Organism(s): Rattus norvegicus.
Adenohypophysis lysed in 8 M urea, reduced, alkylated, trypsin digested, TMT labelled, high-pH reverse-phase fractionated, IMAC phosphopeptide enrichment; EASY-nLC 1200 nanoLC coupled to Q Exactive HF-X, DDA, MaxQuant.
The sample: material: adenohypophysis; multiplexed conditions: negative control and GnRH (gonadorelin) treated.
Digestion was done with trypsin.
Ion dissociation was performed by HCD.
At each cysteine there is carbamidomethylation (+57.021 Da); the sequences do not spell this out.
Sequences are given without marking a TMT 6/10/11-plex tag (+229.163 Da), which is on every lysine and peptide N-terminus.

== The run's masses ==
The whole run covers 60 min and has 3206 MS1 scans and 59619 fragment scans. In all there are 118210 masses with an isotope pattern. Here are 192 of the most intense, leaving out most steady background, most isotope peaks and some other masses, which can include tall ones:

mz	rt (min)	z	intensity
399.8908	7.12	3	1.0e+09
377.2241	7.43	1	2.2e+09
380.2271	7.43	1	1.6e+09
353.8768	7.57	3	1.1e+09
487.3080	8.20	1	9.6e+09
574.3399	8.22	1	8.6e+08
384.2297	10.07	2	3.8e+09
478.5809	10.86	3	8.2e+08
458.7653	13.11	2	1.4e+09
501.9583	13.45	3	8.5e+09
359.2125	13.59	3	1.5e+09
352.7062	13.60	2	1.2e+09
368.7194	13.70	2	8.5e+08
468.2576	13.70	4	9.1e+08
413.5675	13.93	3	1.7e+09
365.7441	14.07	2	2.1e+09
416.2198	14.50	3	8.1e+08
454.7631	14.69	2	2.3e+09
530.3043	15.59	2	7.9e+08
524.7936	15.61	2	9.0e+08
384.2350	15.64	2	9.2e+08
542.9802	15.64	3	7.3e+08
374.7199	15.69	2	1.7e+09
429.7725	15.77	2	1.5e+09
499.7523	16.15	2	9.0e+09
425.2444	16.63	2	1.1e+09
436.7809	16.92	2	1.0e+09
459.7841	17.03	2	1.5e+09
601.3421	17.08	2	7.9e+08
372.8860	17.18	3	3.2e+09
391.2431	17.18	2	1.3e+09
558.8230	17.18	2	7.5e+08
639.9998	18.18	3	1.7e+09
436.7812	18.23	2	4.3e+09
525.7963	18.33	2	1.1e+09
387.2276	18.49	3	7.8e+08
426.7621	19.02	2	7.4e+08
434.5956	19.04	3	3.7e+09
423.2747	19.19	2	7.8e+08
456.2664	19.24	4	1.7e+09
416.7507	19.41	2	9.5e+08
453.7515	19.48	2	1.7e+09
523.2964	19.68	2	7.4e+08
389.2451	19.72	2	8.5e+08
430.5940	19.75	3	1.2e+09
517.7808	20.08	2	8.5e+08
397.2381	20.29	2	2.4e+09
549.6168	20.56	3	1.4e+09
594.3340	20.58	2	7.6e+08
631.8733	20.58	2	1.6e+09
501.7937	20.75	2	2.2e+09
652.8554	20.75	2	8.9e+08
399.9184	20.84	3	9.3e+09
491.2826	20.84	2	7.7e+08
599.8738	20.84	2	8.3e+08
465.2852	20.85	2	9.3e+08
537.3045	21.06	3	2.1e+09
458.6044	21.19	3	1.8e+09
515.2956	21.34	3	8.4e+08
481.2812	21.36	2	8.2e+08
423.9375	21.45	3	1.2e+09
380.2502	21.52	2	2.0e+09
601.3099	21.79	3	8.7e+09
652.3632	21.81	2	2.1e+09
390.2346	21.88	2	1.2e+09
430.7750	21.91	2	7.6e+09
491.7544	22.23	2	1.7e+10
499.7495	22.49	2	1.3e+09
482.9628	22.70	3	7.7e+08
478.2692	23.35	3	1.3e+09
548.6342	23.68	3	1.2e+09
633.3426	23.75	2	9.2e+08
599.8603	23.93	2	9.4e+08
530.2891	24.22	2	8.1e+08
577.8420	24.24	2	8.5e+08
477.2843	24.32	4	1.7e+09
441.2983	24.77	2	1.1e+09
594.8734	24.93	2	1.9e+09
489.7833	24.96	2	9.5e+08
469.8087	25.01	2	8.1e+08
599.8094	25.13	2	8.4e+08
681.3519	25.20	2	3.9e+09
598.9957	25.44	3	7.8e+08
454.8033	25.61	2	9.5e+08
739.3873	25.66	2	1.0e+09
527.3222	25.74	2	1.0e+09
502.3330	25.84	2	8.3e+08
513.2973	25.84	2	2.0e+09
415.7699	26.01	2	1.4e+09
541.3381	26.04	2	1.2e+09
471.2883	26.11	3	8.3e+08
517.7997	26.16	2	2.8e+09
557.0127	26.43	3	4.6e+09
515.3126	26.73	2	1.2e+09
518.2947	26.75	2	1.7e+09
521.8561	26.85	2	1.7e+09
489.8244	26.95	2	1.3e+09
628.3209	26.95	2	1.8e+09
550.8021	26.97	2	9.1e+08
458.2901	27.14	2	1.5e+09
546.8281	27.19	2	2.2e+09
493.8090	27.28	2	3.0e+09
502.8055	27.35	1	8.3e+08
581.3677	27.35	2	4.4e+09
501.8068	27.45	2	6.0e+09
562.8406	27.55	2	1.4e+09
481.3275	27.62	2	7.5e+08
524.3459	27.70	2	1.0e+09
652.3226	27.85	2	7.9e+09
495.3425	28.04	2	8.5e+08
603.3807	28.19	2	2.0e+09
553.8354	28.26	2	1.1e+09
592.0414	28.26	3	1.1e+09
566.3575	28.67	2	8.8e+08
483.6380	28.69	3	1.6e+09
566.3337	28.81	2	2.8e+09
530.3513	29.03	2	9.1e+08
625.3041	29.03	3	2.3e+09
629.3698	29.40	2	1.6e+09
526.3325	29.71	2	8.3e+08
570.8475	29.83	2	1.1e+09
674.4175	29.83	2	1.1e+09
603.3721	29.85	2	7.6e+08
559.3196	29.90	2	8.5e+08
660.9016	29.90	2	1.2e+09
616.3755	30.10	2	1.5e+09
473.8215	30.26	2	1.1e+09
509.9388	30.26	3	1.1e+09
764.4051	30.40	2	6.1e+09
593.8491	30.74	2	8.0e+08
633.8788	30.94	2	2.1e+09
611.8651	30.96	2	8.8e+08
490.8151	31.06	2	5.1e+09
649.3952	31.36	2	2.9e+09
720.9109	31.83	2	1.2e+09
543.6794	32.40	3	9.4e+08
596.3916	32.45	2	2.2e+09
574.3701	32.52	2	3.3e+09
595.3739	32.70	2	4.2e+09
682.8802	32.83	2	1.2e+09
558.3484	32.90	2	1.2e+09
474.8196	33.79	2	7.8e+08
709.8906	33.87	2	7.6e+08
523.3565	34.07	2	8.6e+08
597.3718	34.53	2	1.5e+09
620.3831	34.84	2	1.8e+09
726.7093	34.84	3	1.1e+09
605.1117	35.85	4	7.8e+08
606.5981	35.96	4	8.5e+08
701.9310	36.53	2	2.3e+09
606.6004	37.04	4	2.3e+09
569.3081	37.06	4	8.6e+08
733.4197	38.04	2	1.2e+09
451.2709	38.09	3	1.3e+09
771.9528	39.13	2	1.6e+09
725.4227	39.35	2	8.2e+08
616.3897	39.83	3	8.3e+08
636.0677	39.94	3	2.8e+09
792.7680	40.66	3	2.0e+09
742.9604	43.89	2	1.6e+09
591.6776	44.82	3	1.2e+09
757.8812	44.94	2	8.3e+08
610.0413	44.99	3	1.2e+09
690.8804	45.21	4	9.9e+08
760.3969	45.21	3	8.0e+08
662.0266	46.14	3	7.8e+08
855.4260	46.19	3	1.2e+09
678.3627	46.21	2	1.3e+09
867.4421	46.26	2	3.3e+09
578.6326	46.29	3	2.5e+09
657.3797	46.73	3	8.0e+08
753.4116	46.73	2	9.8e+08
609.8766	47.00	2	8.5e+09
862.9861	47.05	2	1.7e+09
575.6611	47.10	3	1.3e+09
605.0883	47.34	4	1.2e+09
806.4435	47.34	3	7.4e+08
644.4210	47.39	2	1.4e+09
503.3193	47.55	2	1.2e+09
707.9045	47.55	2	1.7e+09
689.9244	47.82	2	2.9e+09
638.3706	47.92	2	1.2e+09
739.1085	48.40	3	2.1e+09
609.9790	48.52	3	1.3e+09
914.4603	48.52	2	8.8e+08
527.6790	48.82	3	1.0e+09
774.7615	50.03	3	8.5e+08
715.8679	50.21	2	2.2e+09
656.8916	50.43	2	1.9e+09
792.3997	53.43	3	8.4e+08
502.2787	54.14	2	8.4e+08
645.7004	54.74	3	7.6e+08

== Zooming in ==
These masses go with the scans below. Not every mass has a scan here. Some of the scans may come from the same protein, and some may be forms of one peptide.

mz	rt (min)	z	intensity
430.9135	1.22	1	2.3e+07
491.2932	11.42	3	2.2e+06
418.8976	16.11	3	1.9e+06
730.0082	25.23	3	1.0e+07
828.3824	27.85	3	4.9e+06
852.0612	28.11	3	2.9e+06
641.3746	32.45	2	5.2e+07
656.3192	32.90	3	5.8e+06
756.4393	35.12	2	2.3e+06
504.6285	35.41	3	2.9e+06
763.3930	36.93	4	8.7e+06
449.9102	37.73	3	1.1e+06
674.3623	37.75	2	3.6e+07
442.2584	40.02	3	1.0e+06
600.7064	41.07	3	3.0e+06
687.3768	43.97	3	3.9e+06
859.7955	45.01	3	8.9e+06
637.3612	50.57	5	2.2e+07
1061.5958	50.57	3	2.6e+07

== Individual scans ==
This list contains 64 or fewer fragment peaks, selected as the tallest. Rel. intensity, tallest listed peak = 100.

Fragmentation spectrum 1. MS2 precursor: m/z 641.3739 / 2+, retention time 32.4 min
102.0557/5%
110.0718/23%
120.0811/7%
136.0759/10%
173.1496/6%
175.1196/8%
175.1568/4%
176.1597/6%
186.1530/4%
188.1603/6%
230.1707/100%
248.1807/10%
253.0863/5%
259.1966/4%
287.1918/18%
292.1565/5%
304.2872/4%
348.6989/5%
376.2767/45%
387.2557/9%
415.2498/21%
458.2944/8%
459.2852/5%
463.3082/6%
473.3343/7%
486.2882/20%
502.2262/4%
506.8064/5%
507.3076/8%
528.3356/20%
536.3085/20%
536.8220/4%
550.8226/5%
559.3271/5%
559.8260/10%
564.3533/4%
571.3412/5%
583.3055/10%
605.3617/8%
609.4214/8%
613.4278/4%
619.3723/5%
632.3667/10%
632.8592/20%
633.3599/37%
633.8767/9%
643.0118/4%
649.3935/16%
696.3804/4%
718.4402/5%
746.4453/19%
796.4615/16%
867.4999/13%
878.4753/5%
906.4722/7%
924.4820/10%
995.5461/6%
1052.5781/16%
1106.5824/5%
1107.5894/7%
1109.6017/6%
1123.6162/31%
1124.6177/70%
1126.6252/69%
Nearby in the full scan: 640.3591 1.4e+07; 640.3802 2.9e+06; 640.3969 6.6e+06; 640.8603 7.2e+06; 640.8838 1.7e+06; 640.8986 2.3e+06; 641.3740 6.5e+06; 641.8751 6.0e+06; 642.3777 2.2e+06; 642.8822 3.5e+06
First choice: GQAFLCK
ID confidence: 99%
Assigned peaks: 376.28 (y1), 536.31 (y2), 649.39 (y3), 796.46 (y4), 867.50 (y5), 995.55 (y6), 287.19 (b1), 415.25 (b2), 486.29 (b3), 633.36 (b4), 746.45 (b5), 906.47 (b6), 259.20 (a1), 387.26 (a2), 458.29 (a3), 605.36 (a4), 878.48 (a6), 632.37 (p-H2O 2+), 632.86 (p-NH3 2+), 120.08 (imm F), 230.17 (tag ion)

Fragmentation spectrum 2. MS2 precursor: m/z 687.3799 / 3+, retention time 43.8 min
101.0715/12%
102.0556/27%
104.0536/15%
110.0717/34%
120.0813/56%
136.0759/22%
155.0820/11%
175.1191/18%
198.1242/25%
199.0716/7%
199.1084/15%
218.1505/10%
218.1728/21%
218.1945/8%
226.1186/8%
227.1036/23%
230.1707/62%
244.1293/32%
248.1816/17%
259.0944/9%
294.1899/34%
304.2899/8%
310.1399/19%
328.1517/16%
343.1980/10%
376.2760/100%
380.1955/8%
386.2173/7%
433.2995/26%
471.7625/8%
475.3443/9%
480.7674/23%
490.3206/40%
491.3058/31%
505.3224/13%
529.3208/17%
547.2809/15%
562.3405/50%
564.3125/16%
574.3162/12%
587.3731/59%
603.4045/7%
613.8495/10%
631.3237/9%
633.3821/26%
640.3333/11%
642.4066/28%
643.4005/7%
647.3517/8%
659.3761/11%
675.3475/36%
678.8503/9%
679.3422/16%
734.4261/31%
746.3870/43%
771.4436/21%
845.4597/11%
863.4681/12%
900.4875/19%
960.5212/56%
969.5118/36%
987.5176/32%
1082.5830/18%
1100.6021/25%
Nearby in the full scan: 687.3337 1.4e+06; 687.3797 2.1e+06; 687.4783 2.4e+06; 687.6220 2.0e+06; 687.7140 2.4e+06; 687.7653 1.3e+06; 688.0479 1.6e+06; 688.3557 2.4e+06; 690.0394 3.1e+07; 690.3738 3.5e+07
First choice: ELGIEESLPETAADK
ID confidence: 99%
Assigned peaks: 376.28 (y1), 491.31 (y2), 562.34 (y3), 633.38 (y4), 734.43 (y5), 863.47 (y6), 960.52 (y7), 480.77 (y7 2+), 529.32 (b3), 642.41 (b4), 771.44 (b5), 900.49 (b6), 987.52 (b7), 1100.60 (b8), 845.46 (y6-H2O), 471.76 (y7-H2O 2+), 969.51 (b7-H2O), 1082.58 (b8-H2O), 226.12 (internal-TAA-H2O), 244.13 (internal-TAA), 310.14 (internal-PET-H2O), 328.15 (internal-PET), 102.06 (imm E), 230.17 (tag ion)

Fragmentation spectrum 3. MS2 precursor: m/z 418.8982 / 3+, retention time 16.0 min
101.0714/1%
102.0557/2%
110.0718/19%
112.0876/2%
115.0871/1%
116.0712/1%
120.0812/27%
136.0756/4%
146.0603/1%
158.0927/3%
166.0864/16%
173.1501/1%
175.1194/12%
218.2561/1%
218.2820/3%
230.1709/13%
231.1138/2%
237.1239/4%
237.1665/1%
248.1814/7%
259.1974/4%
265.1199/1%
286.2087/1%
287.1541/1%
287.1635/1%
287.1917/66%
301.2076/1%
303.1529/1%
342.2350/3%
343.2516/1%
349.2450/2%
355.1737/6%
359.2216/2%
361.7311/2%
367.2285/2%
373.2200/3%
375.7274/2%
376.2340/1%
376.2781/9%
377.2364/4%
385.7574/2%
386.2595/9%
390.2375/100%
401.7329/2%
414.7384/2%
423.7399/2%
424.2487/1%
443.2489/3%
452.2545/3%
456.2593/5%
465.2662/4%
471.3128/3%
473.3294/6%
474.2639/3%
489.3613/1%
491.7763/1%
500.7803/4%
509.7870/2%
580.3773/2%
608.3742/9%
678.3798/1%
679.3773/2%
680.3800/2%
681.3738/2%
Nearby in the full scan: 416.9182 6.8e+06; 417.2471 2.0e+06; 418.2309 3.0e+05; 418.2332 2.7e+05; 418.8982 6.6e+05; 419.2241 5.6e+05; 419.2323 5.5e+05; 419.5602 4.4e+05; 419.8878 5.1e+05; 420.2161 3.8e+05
First choice: no peptide assigned

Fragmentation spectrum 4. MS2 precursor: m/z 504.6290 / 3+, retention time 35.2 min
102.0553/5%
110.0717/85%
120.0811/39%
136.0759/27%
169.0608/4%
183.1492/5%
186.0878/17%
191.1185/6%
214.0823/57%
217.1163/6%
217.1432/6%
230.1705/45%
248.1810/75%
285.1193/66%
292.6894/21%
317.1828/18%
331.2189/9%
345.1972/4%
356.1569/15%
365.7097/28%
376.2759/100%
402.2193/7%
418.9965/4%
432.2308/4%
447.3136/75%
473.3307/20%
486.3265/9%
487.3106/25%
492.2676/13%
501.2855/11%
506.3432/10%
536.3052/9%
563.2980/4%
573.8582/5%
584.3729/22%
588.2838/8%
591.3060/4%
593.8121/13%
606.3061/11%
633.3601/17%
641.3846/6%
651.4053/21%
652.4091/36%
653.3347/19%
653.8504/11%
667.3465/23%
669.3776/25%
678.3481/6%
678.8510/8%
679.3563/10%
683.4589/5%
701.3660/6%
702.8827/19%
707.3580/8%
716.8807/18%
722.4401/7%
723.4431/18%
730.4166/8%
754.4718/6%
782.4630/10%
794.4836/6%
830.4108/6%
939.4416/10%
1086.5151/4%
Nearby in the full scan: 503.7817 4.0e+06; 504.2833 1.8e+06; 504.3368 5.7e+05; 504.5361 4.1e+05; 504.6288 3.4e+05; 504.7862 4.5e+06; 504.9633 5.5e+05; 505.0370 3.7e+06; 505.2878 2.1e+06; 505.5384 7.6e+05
First choice: GDVPALPPCK
ID confidence: 99%
Assigned peaks: 376.28 (y1), 536.31 (y2), 633.36 (y3), 317.18 (y3 2+), 730.42 (y4), 365.71 (y4 2+), 402.22 (b2), 501.29 (b3), 669.38 (b5), 782.46 (b6), 641.38 (a5), 754.47 (a6), 230.17 (tag ion)

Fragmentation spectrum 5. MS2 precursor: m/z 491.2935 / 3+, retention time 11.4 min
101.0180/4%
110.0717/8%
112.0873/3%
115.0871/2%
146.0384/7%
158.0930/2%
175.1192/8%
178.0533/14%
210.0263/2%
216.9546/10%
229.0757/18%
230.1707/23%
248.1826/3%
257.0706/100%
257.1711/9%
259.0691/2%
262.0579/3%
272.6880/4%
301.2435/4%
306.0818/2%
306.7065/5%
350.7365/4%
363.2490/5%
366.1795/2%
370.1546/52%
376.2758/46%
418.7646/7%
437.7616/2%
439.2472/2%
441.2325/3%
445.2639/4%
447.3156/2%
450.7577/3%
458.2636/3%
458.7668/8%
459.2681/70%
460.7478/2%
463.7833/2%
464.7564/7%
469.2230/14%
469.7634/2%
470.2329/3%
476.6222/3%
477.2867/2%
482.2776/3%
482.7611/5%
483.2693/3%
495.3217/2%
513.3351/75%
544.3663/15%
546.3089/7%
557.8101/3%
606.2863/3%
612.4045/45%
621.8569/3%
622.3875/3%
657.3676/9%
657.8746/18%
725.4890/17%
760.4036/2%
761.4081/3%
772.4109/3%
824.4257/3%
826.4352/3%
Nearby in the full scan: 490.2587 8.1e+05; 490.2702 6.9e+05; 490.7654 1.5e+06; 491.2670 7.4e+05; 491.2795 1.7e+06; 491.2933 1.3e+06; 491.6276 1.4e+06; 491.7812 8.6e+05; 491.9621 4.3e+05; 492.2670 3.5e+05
First choice: SQTPERPAK
ID confidence: 90%
Assigned peaks: 376.28 (y1), 447.32 (y2), 544.37 (y3), 272.69 (y3 2+), 350.74 (y4 2+), 463.78 (y6 2+), 445.26 (b2), 546.31 (b3), 772.41 (b5), 464.76 (b6 2+), 112.09 (imm R-NH3), 230.17 (tag ion)

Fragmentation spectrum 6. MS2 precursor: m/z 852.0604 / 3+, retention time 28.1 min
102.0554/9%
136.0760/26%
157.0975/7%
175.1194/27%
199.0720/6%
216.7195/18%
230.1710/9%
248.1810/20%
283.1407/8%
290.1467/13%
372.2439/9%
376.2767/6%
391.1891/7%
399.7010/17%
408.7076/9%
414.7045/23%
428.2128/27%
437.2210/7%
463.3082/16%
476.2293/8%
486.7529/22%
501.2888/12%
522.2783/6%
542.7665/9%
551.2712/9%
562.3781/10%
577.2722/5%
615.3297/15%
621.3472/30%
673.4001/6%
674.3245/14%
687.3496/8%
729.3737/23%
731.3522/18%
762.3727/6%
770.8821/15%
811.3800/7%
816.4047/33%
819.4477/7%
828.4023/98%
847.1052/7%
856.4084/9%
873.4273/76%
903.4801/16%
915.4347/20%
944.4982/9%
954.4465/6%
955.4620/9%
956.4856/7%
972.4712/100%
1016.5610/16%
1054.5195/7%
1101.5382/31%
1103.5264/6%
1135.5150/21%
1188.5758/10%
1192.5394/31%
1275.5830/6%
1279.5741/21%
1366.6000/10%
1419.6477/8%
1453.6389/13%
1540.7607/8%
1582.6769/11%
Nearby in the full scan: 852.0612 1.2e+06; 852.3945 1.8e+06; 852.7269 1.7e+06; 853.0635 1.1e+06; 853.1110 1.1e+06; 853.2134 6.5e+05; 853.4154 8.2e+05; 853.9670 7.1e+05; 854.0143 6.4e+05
First choice: AAENNSGVESSSGYGSPGPTWDR
ID confidence: 99%
Assigned peaks: 175.12 (y1), 290.15 (y2), 476.23 (y3), 577.27 (y4), 674.32 (y5), 731.35 (y6), 828.40 (y7), 414.70 (y7 2+), 915.43 (y8), 1135.52 (y10), 1192.54 (y11), 1279.57 (y12), 1366.60 (y13), 1453.64 (y14), 1582.68 (y15), 372.24 (b2), 501.29 (b3), 615.33 (b4), 729.37 (b5), 816.40 (b6), 873.43 (b7), 1101.54 (b9), 1188.58 (b10), 1419.65 (b13), 811.38 (y7-NH3), 954.45 (y9-H2O), 856.41 (b7-NH3), 955.46 (b8-NH3), 157.10 (internal-GV), 102.06 (imm E), 136.08 (imm Y), 230.17 (tag ion)

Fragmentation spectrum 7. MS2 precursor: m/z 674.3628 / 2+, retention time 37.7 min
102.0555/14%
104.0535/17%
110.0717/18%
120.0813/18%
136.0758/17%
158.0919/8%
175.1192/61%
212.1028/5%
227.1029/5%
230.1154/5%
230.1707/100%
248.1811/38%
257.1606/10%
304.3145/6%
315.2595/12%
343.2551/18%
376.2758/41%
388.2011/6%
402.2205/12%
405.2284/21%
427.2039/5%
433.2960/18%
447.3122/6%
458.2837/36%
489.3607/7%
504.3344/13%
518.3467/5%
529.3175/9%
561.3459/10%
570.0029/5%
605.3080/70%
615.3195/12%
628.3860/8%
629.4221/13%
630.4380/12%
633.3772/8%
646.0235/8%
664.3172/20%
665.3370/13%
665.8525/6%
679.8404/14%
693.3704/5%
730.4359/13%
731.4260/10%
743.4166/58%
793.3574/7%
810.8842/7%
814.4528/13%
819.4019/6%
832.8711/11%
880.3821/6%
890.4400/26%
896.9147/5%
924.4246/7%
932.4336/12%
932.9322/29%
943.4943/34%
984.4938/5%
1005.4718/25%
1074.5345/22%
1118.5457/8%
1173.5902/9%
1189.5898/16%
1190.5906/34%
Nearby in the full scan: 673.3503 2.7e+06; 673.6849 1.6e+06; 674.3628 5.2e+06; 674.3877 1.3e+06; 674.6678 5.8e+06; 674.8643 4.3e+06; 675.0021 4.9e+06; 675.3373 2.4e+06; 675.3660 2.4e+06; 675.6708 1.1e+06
First choice: IDAVDAEMVR
ID confidence: 99%
Assigned peaks: 175.12 (y1), 405.23 (y3), 605.31 (y5), 819.40 (y7), 890.44 (y8), 1005.47 (y9), 343.26 (b1), 458.28 (b2), 529.32 (b3), 628.39 (b4), 743.42 (b5), 814.45 (b6), 943.49 (b7), 1074.53 (b8), 158.09 (y1-NH3), 257.16 (y2-NH3), 388.20 (y3-NH3), 315.26 (a1), 665.85 (p-NH3 2+), 102.06 (imm E), 104.05 (imm M), 230.17 (tag ion)

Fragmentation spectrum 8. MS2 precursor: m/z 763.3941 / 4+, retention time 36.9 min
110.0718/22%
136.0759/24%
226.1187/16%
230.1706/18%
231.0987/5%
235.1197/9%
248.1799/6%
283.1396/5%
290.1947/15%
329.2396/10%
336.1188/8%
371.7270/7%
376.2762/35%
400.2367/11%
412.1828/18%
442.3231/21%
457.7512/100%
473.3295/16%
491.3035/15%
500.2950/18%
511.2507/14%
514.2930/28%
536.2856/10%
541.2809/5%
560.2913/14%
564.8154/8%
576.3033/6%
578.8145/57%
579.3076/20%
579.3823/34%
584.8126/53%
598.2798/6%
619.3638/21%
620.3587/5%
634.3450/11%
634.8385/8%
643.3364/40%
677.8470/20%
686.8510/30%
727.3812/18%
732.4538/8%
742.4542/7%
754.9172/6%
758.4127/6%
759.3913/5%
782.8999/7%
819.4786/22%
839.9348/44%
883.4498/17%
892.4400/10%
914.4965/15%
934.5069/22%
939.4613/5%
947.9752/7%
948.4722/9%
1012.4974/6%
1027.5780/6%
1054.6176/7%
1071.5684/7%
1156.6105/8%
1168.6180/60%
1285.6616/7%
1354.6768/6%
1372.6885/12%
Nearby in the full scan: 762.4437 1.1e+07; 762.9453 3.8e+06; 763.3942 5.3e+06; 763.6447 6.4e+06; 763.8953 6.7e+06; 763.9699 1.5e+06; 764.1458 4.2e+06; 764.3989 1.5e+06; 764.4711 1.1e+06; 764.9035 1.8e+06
First choice: VLHYGDLEESPQGEVPHDSLQDK
ID confidence: 99%
Assigned peaks: 376.28 (y1), 491.30 (y2), 619.36 (y3), 819.48 (y5), 934.51 (y6), 1071.57 (y7), 536.29 (y7 2+), 1168.62 (y8), 584.81 (y8 2+), 634.35 (y9 2+), 727.38 (y11 2+), 839.93 (y13 2+), 560.29 (y13 3+), 883.45 (y14 2+), 947.98 (y15 2+), 1012.50 (y16 2+), 329.24 (b1), 442.32 (b2), 579.38 (b3), 290.19 (b3 2+), 371.73 (b4 2+), 400.24 (b5 2+), 914.50 (b6), 457.75 (b6 2+), 1027.58 (b7), 514.29 (b7 2+), 578.81 (b8 2+), 1285.66 (b9), 643.34 (b9 2+), 1372.69 (b10), 686.85 (b10 2+), 892.44 (b14 2+), 576.30 (y8-NH3 2+), 782.90 (y12-NH3 2+), 939.46 (y15-NH3 2+), 1354.68 (b10-H2O), 677.85 (b10-H2O 2+), 226.12 (internal-PQ), 235.12 (internal-PH), 283.14 (internal-PQG), 336.12 (internal-YGD), 412.18 (internal-PQGE), 511.25 (internal-PQGEV), 110.07 (imm H), 136.08 (imm Y), 230.17 (tag ion), 948.47 (y15 2+ isotope)

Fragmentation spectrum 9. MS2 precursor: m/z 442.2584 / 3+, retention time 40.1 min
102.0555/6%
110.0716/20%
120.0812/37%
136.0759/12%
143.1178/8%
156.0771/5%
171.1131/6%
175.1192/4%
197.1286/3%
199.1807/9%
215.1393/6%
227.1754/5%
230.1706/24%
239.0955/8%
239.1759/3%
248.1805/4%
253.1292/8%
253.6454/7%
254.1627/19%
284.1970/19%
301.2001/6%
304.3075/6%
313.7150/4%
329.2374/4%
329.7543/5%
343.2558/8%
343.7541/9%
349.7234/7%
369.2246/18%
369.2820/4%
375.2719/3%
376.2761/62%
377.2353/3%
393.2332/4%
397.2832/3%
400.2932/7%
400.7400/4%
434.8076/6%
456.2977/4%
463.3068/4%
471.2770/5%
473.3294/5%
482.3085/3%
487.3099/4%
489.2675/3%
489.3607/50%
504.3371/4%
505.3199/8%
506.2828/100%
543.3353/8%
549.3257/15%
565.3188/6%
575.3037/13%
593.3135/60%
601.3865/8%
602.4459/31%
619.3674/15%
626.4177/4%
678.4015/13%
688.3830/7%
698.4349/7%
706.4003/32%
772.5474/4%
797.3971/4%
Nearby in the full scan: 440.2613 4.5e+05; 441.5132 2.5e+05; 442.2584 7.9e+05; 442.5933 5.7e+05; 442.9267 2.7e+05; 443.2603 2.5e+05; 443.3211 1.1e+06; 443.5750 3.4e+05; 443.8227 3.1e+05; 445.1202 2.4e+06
First choice: FESILPRPH
ID confidence: 99%
Assigned peaks: 156.08 (y1), 253.13 (y2), 253.65 (y4 2+), 619.37 (y5), 377.24 (b1), 506.28 (b2), 593.31 (b3), 706.40 (b4), 575.30 (b3-H2O), 688.38 (b4-H2O), 565.32 (a3), 678.40 (a4), 102.06 (imm E), 110.07 (imm H), 120.08 (imm F), 230.17 (tag ion)

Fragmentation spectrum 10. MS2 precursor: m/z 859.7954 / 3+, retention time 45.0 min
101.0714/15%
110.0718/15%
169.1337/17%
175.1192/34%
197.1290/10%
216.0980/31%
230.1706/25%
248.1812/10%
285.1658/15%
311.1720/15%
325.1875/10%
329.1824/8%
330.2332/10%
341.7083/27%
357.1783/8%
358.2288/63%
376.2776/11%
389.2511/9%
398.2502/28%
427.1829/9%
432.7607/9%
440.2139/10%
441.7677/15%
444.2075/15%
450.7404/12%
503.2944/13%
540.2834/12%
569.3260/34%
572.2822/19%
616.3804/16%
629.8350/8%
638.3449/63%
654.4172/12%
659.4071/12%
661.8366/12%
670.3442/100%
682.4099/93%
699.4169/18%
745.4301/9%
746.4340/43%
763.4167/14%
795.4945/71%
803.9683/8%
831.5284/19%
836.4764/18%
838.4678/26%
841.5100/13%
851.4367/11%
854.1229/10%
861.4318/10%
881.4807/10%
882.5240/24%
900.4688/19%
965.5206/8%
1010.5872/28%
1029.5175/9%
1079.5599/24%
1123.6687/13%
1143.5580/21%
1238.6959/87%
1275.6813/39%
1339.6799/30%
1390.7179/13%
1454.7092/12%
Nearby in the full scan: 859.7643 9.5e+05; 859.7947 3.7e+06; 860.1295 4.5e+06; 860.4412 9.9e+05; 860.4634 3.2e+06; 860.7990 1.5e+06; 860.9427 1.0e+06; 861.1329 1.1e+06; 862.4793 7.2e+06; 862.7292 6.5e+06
First choice: QPNIISQLDPVNEHM[+15.9949]LNTIR
ID confidence: 99%
Assigned peaks: 175.12 (y1), 389.25 (y3), 503.29 (y4), 616.38 (y5), 763.42 (y6), 900.47 (y7), 450.74 (y7 2+), 1029.52 (y8), 1143.56 (y9), 572.28 (y9 2+), 1339.68 (y11), 670.34 (y11 2+), 1454.71 (y12), 358.23 (b1), 569.33 (b3), 682.41 (b4), 795.49 (b5), 882.52 (b6), 1010.59 (b7), 1123.67 (b8), 1238.70 (b9), 699.42 (y6-CH4SO), 836.48 (y7-CH4SO), 965.52 (y8-CH4SO), 1079.56 (y9-CH4SO), 540.28 (y9-CH4SO 2+), 1275.68 (y11-CH4SO), 638.34 (y11-CH4SO 2+), 661.84 (y11-NH3 2+), 1390.72 (y12-CH4SO), 330.23 (a1), 654.42 (a4), 838.47 (p-CH4SO 3+), 854.12 (p-NH3 3+), 169.13 (internal-PV-CO), 197.13 (internal-PV), 216.10 (internal-SQ), 311.17 (internal-PVN), 325.19 (internal-PNI), 329.18 (internal-ISQ), 357.18 (internal-QLD), 440.21 (internal-PVNE), 444.21 (internal-SQLD), 101.07 (imm Q), 110.07 (imm H), 230.17 (tag ion)

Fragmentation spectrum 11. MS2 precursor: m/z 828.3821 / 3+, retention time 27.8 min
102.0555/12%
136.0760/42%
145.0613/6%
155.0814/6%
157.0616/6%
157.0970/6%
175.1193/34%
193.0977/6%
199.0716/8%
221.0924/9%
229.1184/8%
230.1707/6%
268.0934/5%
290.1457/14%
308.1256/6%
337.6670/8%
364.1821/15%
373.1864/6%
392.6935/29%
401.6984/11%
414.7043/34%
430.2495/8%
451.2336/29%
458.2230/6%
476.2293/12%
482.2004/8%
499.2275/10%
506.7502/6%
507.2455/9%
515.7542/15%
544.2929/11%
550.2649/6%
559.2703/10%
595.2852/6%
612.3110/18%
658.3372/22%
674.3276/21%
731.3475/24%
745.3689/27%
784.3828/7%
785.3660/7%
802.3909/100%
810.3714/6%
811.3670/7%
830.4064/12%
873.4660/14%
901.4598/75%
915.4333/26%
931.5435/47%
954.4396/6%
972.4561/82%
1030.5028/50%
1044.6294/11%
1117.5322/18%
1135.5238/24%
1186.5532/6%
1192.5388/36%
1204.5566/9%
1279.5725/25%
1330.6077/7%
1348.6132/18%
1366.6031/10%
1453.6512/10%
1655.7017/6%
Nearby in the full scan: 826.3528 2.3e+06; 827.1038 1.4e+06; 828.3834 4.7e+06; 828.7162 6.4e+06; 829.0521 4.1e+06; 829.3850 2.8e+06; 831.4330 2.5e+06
Relative to scan 6, this peptide measures about 71.03 Da lighter. The peaks in common include scan 6's y5, y6, y7 2+, y8, y10, y11, y12 and y13. Shifted by that mass: that scan's b3 to 430.25 (b2 here), b4 to 544.29 (b3 here), b5 to 658.34 (b4 here), b6 to 745.37 (b5 here), b7 to 802.39 (b6 here).
First choice: AENNSGVESSSGYGSPGPTWDR
ID confidence: 99%
Assigned peaks: 175.12 (y1), 290.15 (y2), 476.23 (y3), 674.33 (y5), 337.67 (y5 2+), 731.35 (y6), 414.70 (y7 2+), 915.43 (y8), 458.22 (y8 2+), 972.46 (y9), 1135.52 (y10), 1192.54 (y11), 1279.57 (y12), 1366.60 (y13), 430.25 (b2), 544.29 (b3), 658.34 (b4), 745.37 (b5), 802.39 (b6), 901.46 (b7), 1030.50 (b8), 1117.53 (b9), 1204.56 (b10), 1348.61 (b12), 811.37 (y7-NH3), 954.44 (y9-H2O), 784.38 (b6-H2O), 785.37 (b6-NH3), 1186.55 (b10-H2O), 1330.61 (b12-H2O), 873.47 (a7), 145.06 (internal-SG), 155.08 (internal-PG), 157.10 (internal-GV), 193.10 (internal-GY-CO), 221.09 (internal-GY), 229.12 (internal-VE), 308.13 (internal-SGY), 102.06 (imm E), 136.08 (imm Y), 230.17 (tag ion)

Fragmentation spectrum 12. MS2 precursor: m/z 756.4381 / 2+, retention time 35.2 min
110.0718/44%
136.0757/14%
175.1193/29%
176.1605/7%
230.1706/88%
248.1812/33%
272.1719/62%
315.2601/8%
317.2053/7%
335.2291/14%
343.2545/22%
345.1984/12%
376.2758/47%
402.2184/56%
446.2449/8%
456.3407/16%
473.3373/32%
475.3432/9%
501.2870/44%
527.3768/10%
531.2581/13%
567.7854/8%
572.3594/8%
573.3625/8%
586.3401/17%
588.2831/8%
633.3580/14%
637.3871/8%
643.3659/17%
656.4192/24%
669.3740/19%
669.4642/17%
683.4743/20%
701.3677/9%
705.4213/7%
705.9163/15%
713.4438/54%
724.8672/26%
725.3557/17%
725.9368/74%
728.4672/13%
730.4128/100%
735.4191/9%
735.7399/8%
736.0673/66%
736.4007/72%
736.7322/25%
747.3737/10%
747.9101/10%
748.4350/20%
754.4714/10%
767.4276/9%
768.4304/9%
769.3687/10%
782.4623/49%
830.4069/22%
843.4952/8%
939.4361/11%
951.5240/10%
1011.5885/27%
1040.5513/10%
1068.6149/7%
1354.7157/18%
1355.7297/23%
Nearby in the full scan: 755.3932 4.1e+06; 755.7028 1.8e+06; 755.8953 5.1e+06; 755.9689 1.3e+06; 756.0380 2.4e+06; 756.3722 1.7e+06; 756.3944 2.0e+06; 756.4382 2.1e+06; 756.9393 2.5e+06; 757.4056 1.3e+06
Same neutral mass as scan 4, in a different charge state and at about the same time. Shared peaks include that scan's b2, b3, b5, b6, y1, y3 and y4.
First choice: GDVPALPPCK
ID confidence: 99%
Assigned peaks: 376.28 (y1), 633.36 (y3), 730.41 (y4), 843.50 (y5), 1011.59 (y7), 402.22 (b2), 501.29 (b3), 669.37 (b5), 782.46 (b6), 754.47 (a6), 230.17 (tag ion)

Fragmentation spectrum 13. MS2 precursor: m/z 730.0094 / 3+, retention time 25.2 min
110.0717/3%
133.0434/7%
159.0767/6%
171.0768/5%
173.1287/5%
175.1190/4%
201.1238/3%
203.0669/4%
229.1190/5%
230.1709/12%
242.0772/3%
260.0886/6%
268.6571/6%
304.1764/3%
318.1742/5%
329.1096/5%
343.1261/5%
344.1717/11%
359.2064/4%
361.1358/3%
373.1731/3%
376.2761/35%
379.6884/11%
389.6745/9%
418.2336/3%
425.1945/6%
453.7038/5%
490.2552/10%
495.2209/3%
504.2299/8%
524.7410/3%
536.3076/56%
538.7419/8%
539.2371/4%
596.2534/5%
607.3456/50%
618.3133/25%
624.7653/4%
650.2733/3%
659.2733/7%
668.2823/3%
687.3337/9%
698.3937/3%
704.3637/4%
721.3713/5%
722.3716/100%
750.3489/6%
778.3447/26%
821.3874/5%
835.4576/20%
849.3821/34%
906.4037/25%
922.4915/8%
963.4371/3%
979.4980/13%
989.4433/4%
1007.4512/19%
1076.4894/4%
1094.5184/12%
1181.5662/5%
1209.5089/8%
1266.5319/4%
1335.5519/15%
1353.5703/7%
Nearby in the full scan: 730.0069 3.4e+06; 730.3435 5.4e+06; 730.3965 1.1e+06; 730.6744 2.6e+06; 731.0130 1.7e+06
First choice: EMQCAGTSDGSIDACK
ID confidence: 99%
Assigned peaks: 376.28 (y1), 536.31 (y2), 268.66 (y2 2+), 607.35 (y3), 304.18 (y3 2+), 722.37 (y4), 835.46 (y5), 418.23 (y5 2+), 922.49 (y6), 1181.57 (y9), 490.26 (b2), 618.31 (b3), 778.34 (b4), 849.38 (b5), 906.40 (b6), 1007.45 (b7), 1209.51 (b9), 1266.53 (b10), 1353.57 (b11), 704.36 (y4-H2O), 989.44 (b7-H2O), 1335.55 (b11-H2O), 750.35 (a4), 821.39 (a5), 159.08 (internal-GT), 173.13 (internal-SI-CO), 201.12 (internal-SI), 203.07 (internal-SD), 229.12 (internal-ID), 242.08 (internal-SDG-H2O), 260.09 (internal-SDG), 361.14 (internal-GTSD), 373.17 (internal-DGSI), 133.04 (imm C(cam)), 230.17 (tag ion)

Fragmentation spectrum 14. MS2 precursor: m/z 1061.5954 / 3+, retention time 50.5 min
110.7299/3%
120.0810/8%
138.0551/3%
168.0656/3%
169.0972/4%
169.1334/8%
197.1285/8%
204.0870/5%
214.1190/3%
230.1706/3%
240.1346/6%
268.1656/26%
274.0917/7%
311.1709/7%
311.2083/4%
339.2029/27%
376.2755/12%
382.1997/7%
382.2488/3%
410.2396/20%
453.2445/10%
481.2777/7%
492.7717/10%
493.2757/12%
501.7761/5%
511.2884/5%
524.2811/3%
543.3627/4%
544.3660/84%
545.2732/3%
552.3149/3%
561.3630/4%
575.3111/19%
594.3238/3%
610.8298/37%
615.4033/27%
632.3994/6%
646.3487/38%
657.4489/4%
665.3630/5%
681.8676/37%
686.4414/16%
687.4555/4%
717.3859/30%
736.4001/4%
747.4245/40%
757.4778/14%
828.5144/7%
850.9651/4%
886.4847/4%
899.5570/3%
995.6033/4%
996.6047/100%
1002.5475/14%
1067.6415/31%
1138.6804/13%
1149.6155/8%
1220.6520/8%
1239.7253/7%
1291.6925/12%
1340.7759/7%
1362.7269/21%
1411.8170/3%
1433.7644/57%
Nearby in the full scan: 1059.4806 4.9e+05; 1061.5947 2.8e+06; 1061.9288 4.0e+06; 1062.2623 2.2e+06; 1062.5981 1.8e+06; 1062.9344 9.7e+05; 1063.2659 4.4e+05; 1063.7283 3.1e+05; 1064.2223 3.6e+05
First choice: AFLADPSAFAAAAPVAAATTAAPAAAAAPAK
ID confidence: 99%
Assigned peaks: 376.28 (y1), 544.37 (y3), 615.40 (y4), 686.44 (y5), 757.48 (y6), 828.51 (y7), 899.56 (y8), 996.60 (y9), 1067.64 (y10), 1138.68 (y11), 1239.73 (y12), 1340.78 (y13), 1411.82 (y14), 561.36 (b3), 632.40 (b4), 747.42 (b5), 1002.55 (b8), 1149.62 (b9), 1220.65 (b10), 1291.69 (b11), 1362.73 (b12), 1433.76 (b13), 169.10 (internal-AP), 169.13 (internal-PV-CO), 197.13 (internal-PV), 214.12 (internal-AAA), 240.13 (internal-AAP), 268.17 (internal-APV), 311.17 (internal-AAAP), 339.20 (internal-AAPV), 410.24 (internal-PVAAA), 453.24 (internal-PAAAAA), 511.29 (internal-PVAAAT), 545.27 (internal-PSAFAA), 120.08 (imm F), 230.17 (tag ion)

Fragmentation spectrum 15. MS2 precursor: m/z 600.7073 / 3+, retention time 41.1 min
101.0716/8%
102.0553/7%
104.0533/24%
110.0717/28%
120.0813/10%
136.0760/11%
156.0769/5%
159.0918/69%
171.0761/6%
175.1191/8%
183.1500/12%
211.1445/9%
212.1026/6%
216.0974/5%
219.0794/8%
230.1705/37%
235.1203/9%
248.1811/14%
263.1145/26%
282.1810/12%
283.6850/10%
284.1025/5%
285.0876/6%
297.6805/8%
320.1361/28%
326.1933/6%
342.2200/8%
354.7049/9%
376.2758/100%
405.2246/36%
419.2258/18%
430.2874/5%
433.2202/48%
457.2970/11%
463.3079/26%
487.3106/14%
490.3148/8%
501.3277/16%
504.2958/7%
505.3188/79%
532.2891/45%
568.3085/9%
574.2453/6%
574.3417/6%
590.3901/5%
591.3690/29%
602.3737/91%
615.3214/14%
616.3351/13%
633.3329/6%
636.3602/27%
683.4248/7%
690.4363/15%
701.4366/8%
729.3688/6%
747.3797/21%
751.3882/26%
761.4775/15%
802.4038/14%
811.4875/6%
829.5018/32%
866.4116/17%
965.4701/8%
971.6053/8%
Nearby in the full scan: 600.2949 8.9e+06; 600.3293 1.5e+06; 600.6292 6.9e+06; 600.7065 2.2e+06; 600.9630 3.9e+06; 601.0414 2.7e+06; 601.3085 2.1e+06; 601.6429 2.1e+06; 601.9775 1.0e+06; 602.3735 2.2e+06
First choice: SLAVTQPLAVQSK
ID confidence: 98%
Assigned peaks: 376.28 (y1), 463.31 (y2), 591.37 (y3), 690.44 (y4), 761.48 (y5), 971.61 (y7), 430.29 (b2), 501.33 (b3), 701.44 (b5), 829.50 (b6), 574.34 (y3-NH3), 683.42 (b5-H2O), 811.49 (b6-H2O), 282.18 (internal-PLA), 101.07 (imm Q), 230.17 (tag ion)

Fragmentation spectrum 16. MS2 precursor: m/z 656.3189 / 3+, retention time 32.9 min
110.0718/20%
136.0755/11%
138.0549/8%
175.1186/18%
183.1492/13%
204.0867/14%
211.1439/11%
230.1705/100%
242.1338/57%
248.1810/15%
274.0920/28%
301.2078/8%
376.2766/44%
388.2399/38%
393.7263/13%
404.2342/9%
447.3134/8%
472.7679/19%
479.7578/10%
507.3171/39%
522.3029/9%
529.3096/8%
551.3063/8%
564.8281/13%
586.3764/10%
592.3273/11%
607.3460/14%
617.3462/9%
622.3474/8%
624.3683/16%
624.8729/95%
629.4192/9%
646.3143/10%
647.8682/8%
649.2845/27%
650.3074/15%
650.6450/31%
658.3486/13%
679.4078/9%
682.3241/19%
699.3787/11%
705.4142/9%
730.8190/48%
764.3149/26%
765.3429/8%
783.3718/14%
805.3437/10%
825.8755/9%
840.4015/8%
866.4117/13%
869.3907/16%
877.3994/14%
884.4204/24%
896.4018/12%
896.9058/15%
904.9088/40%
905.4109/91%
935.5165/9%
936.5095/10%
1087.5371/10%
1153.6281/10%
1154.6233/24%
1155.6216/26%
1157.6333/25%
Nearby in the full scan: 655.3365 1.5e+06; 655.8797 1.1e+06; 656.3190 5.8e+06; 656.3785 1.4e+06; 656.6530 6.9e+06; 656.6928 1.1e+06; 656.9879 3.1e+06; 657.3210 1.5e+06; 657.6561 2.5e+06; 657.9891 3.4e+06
First choice: unassigned

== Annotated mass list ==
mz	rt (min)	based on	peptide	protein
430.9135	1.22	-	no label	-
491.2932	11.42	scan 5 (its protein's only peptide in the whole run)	SQTPERPAK	Pom121 (rests on one peptide)
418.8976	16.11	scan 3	no label	-
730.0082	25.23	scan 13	EMQCAGTSDGSIDACK	Cfi
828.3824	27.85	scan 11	AENNSGVESSSGYGSPGPTWDR	Dhx9
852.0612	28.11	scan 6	AAENNSGVESSSGYGSPGPTWDR	Dhx9
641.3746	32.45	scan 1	GQAFLCK	Cfi
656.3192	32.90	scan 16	no label	-
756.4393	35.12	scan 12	GDVPALPPCK	Pmpcb
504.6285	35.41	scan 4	GDVPALPPCK	Pmpcb
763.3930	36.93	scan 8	VLHYGDLEESPQGEVPHDSLQDK	Elmo1
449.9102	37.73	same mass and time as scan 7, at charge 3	IDAVDAEMVR	Pmpcb
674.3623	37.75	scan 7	IDAVDAEMVR	Pmpcb
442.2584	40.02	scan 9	FESILPRPH	Dhx9
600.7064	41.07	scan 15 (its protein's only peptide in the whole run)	SLAVTQPLAVQSK	Gnrhr (rests on one peptide)
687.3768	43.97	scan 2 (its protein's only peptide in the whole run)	ELGIEESLPETAADK	Clock (rests on one peptide)
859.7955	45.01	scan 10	QPNIISQLDPVNEHM[+15.9949]LNTIR	Dhx9
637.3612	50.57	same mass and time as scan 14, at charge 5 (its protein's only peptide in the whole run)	AFLADPSAFAAAAPVAAATTAAPAAAAAPAK	Rplp0 (rests on one peptide)
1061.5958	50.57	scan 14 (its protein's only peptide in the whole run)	AFLADPSAFAAAAPVAAATTAAPAAAAAPAK	Rplp0 (rests on one peptide)

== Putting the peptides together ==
- Scans 1 and 13: 2 peptides of Complement factor I (Cfi, Q9WUW3). These scans cover residues 266-272 and 528-543 of its 604 residues.
- Scans 4, 7 and 12: 2 peptides of Mitochondrial-processing peptidase subunit beta (Pmpcb, Q03346). These scans cover residues 269-278 and 442-451 of its 489 residues.
- Scans 6, 9, 10 and 11: 4 peptides of ATP-dependent RNA helicase A (Dhx9, A0A8I6ABZ7). These scans cover residues 122-144, 478-486 and 1120-1139 of its 1392 residues.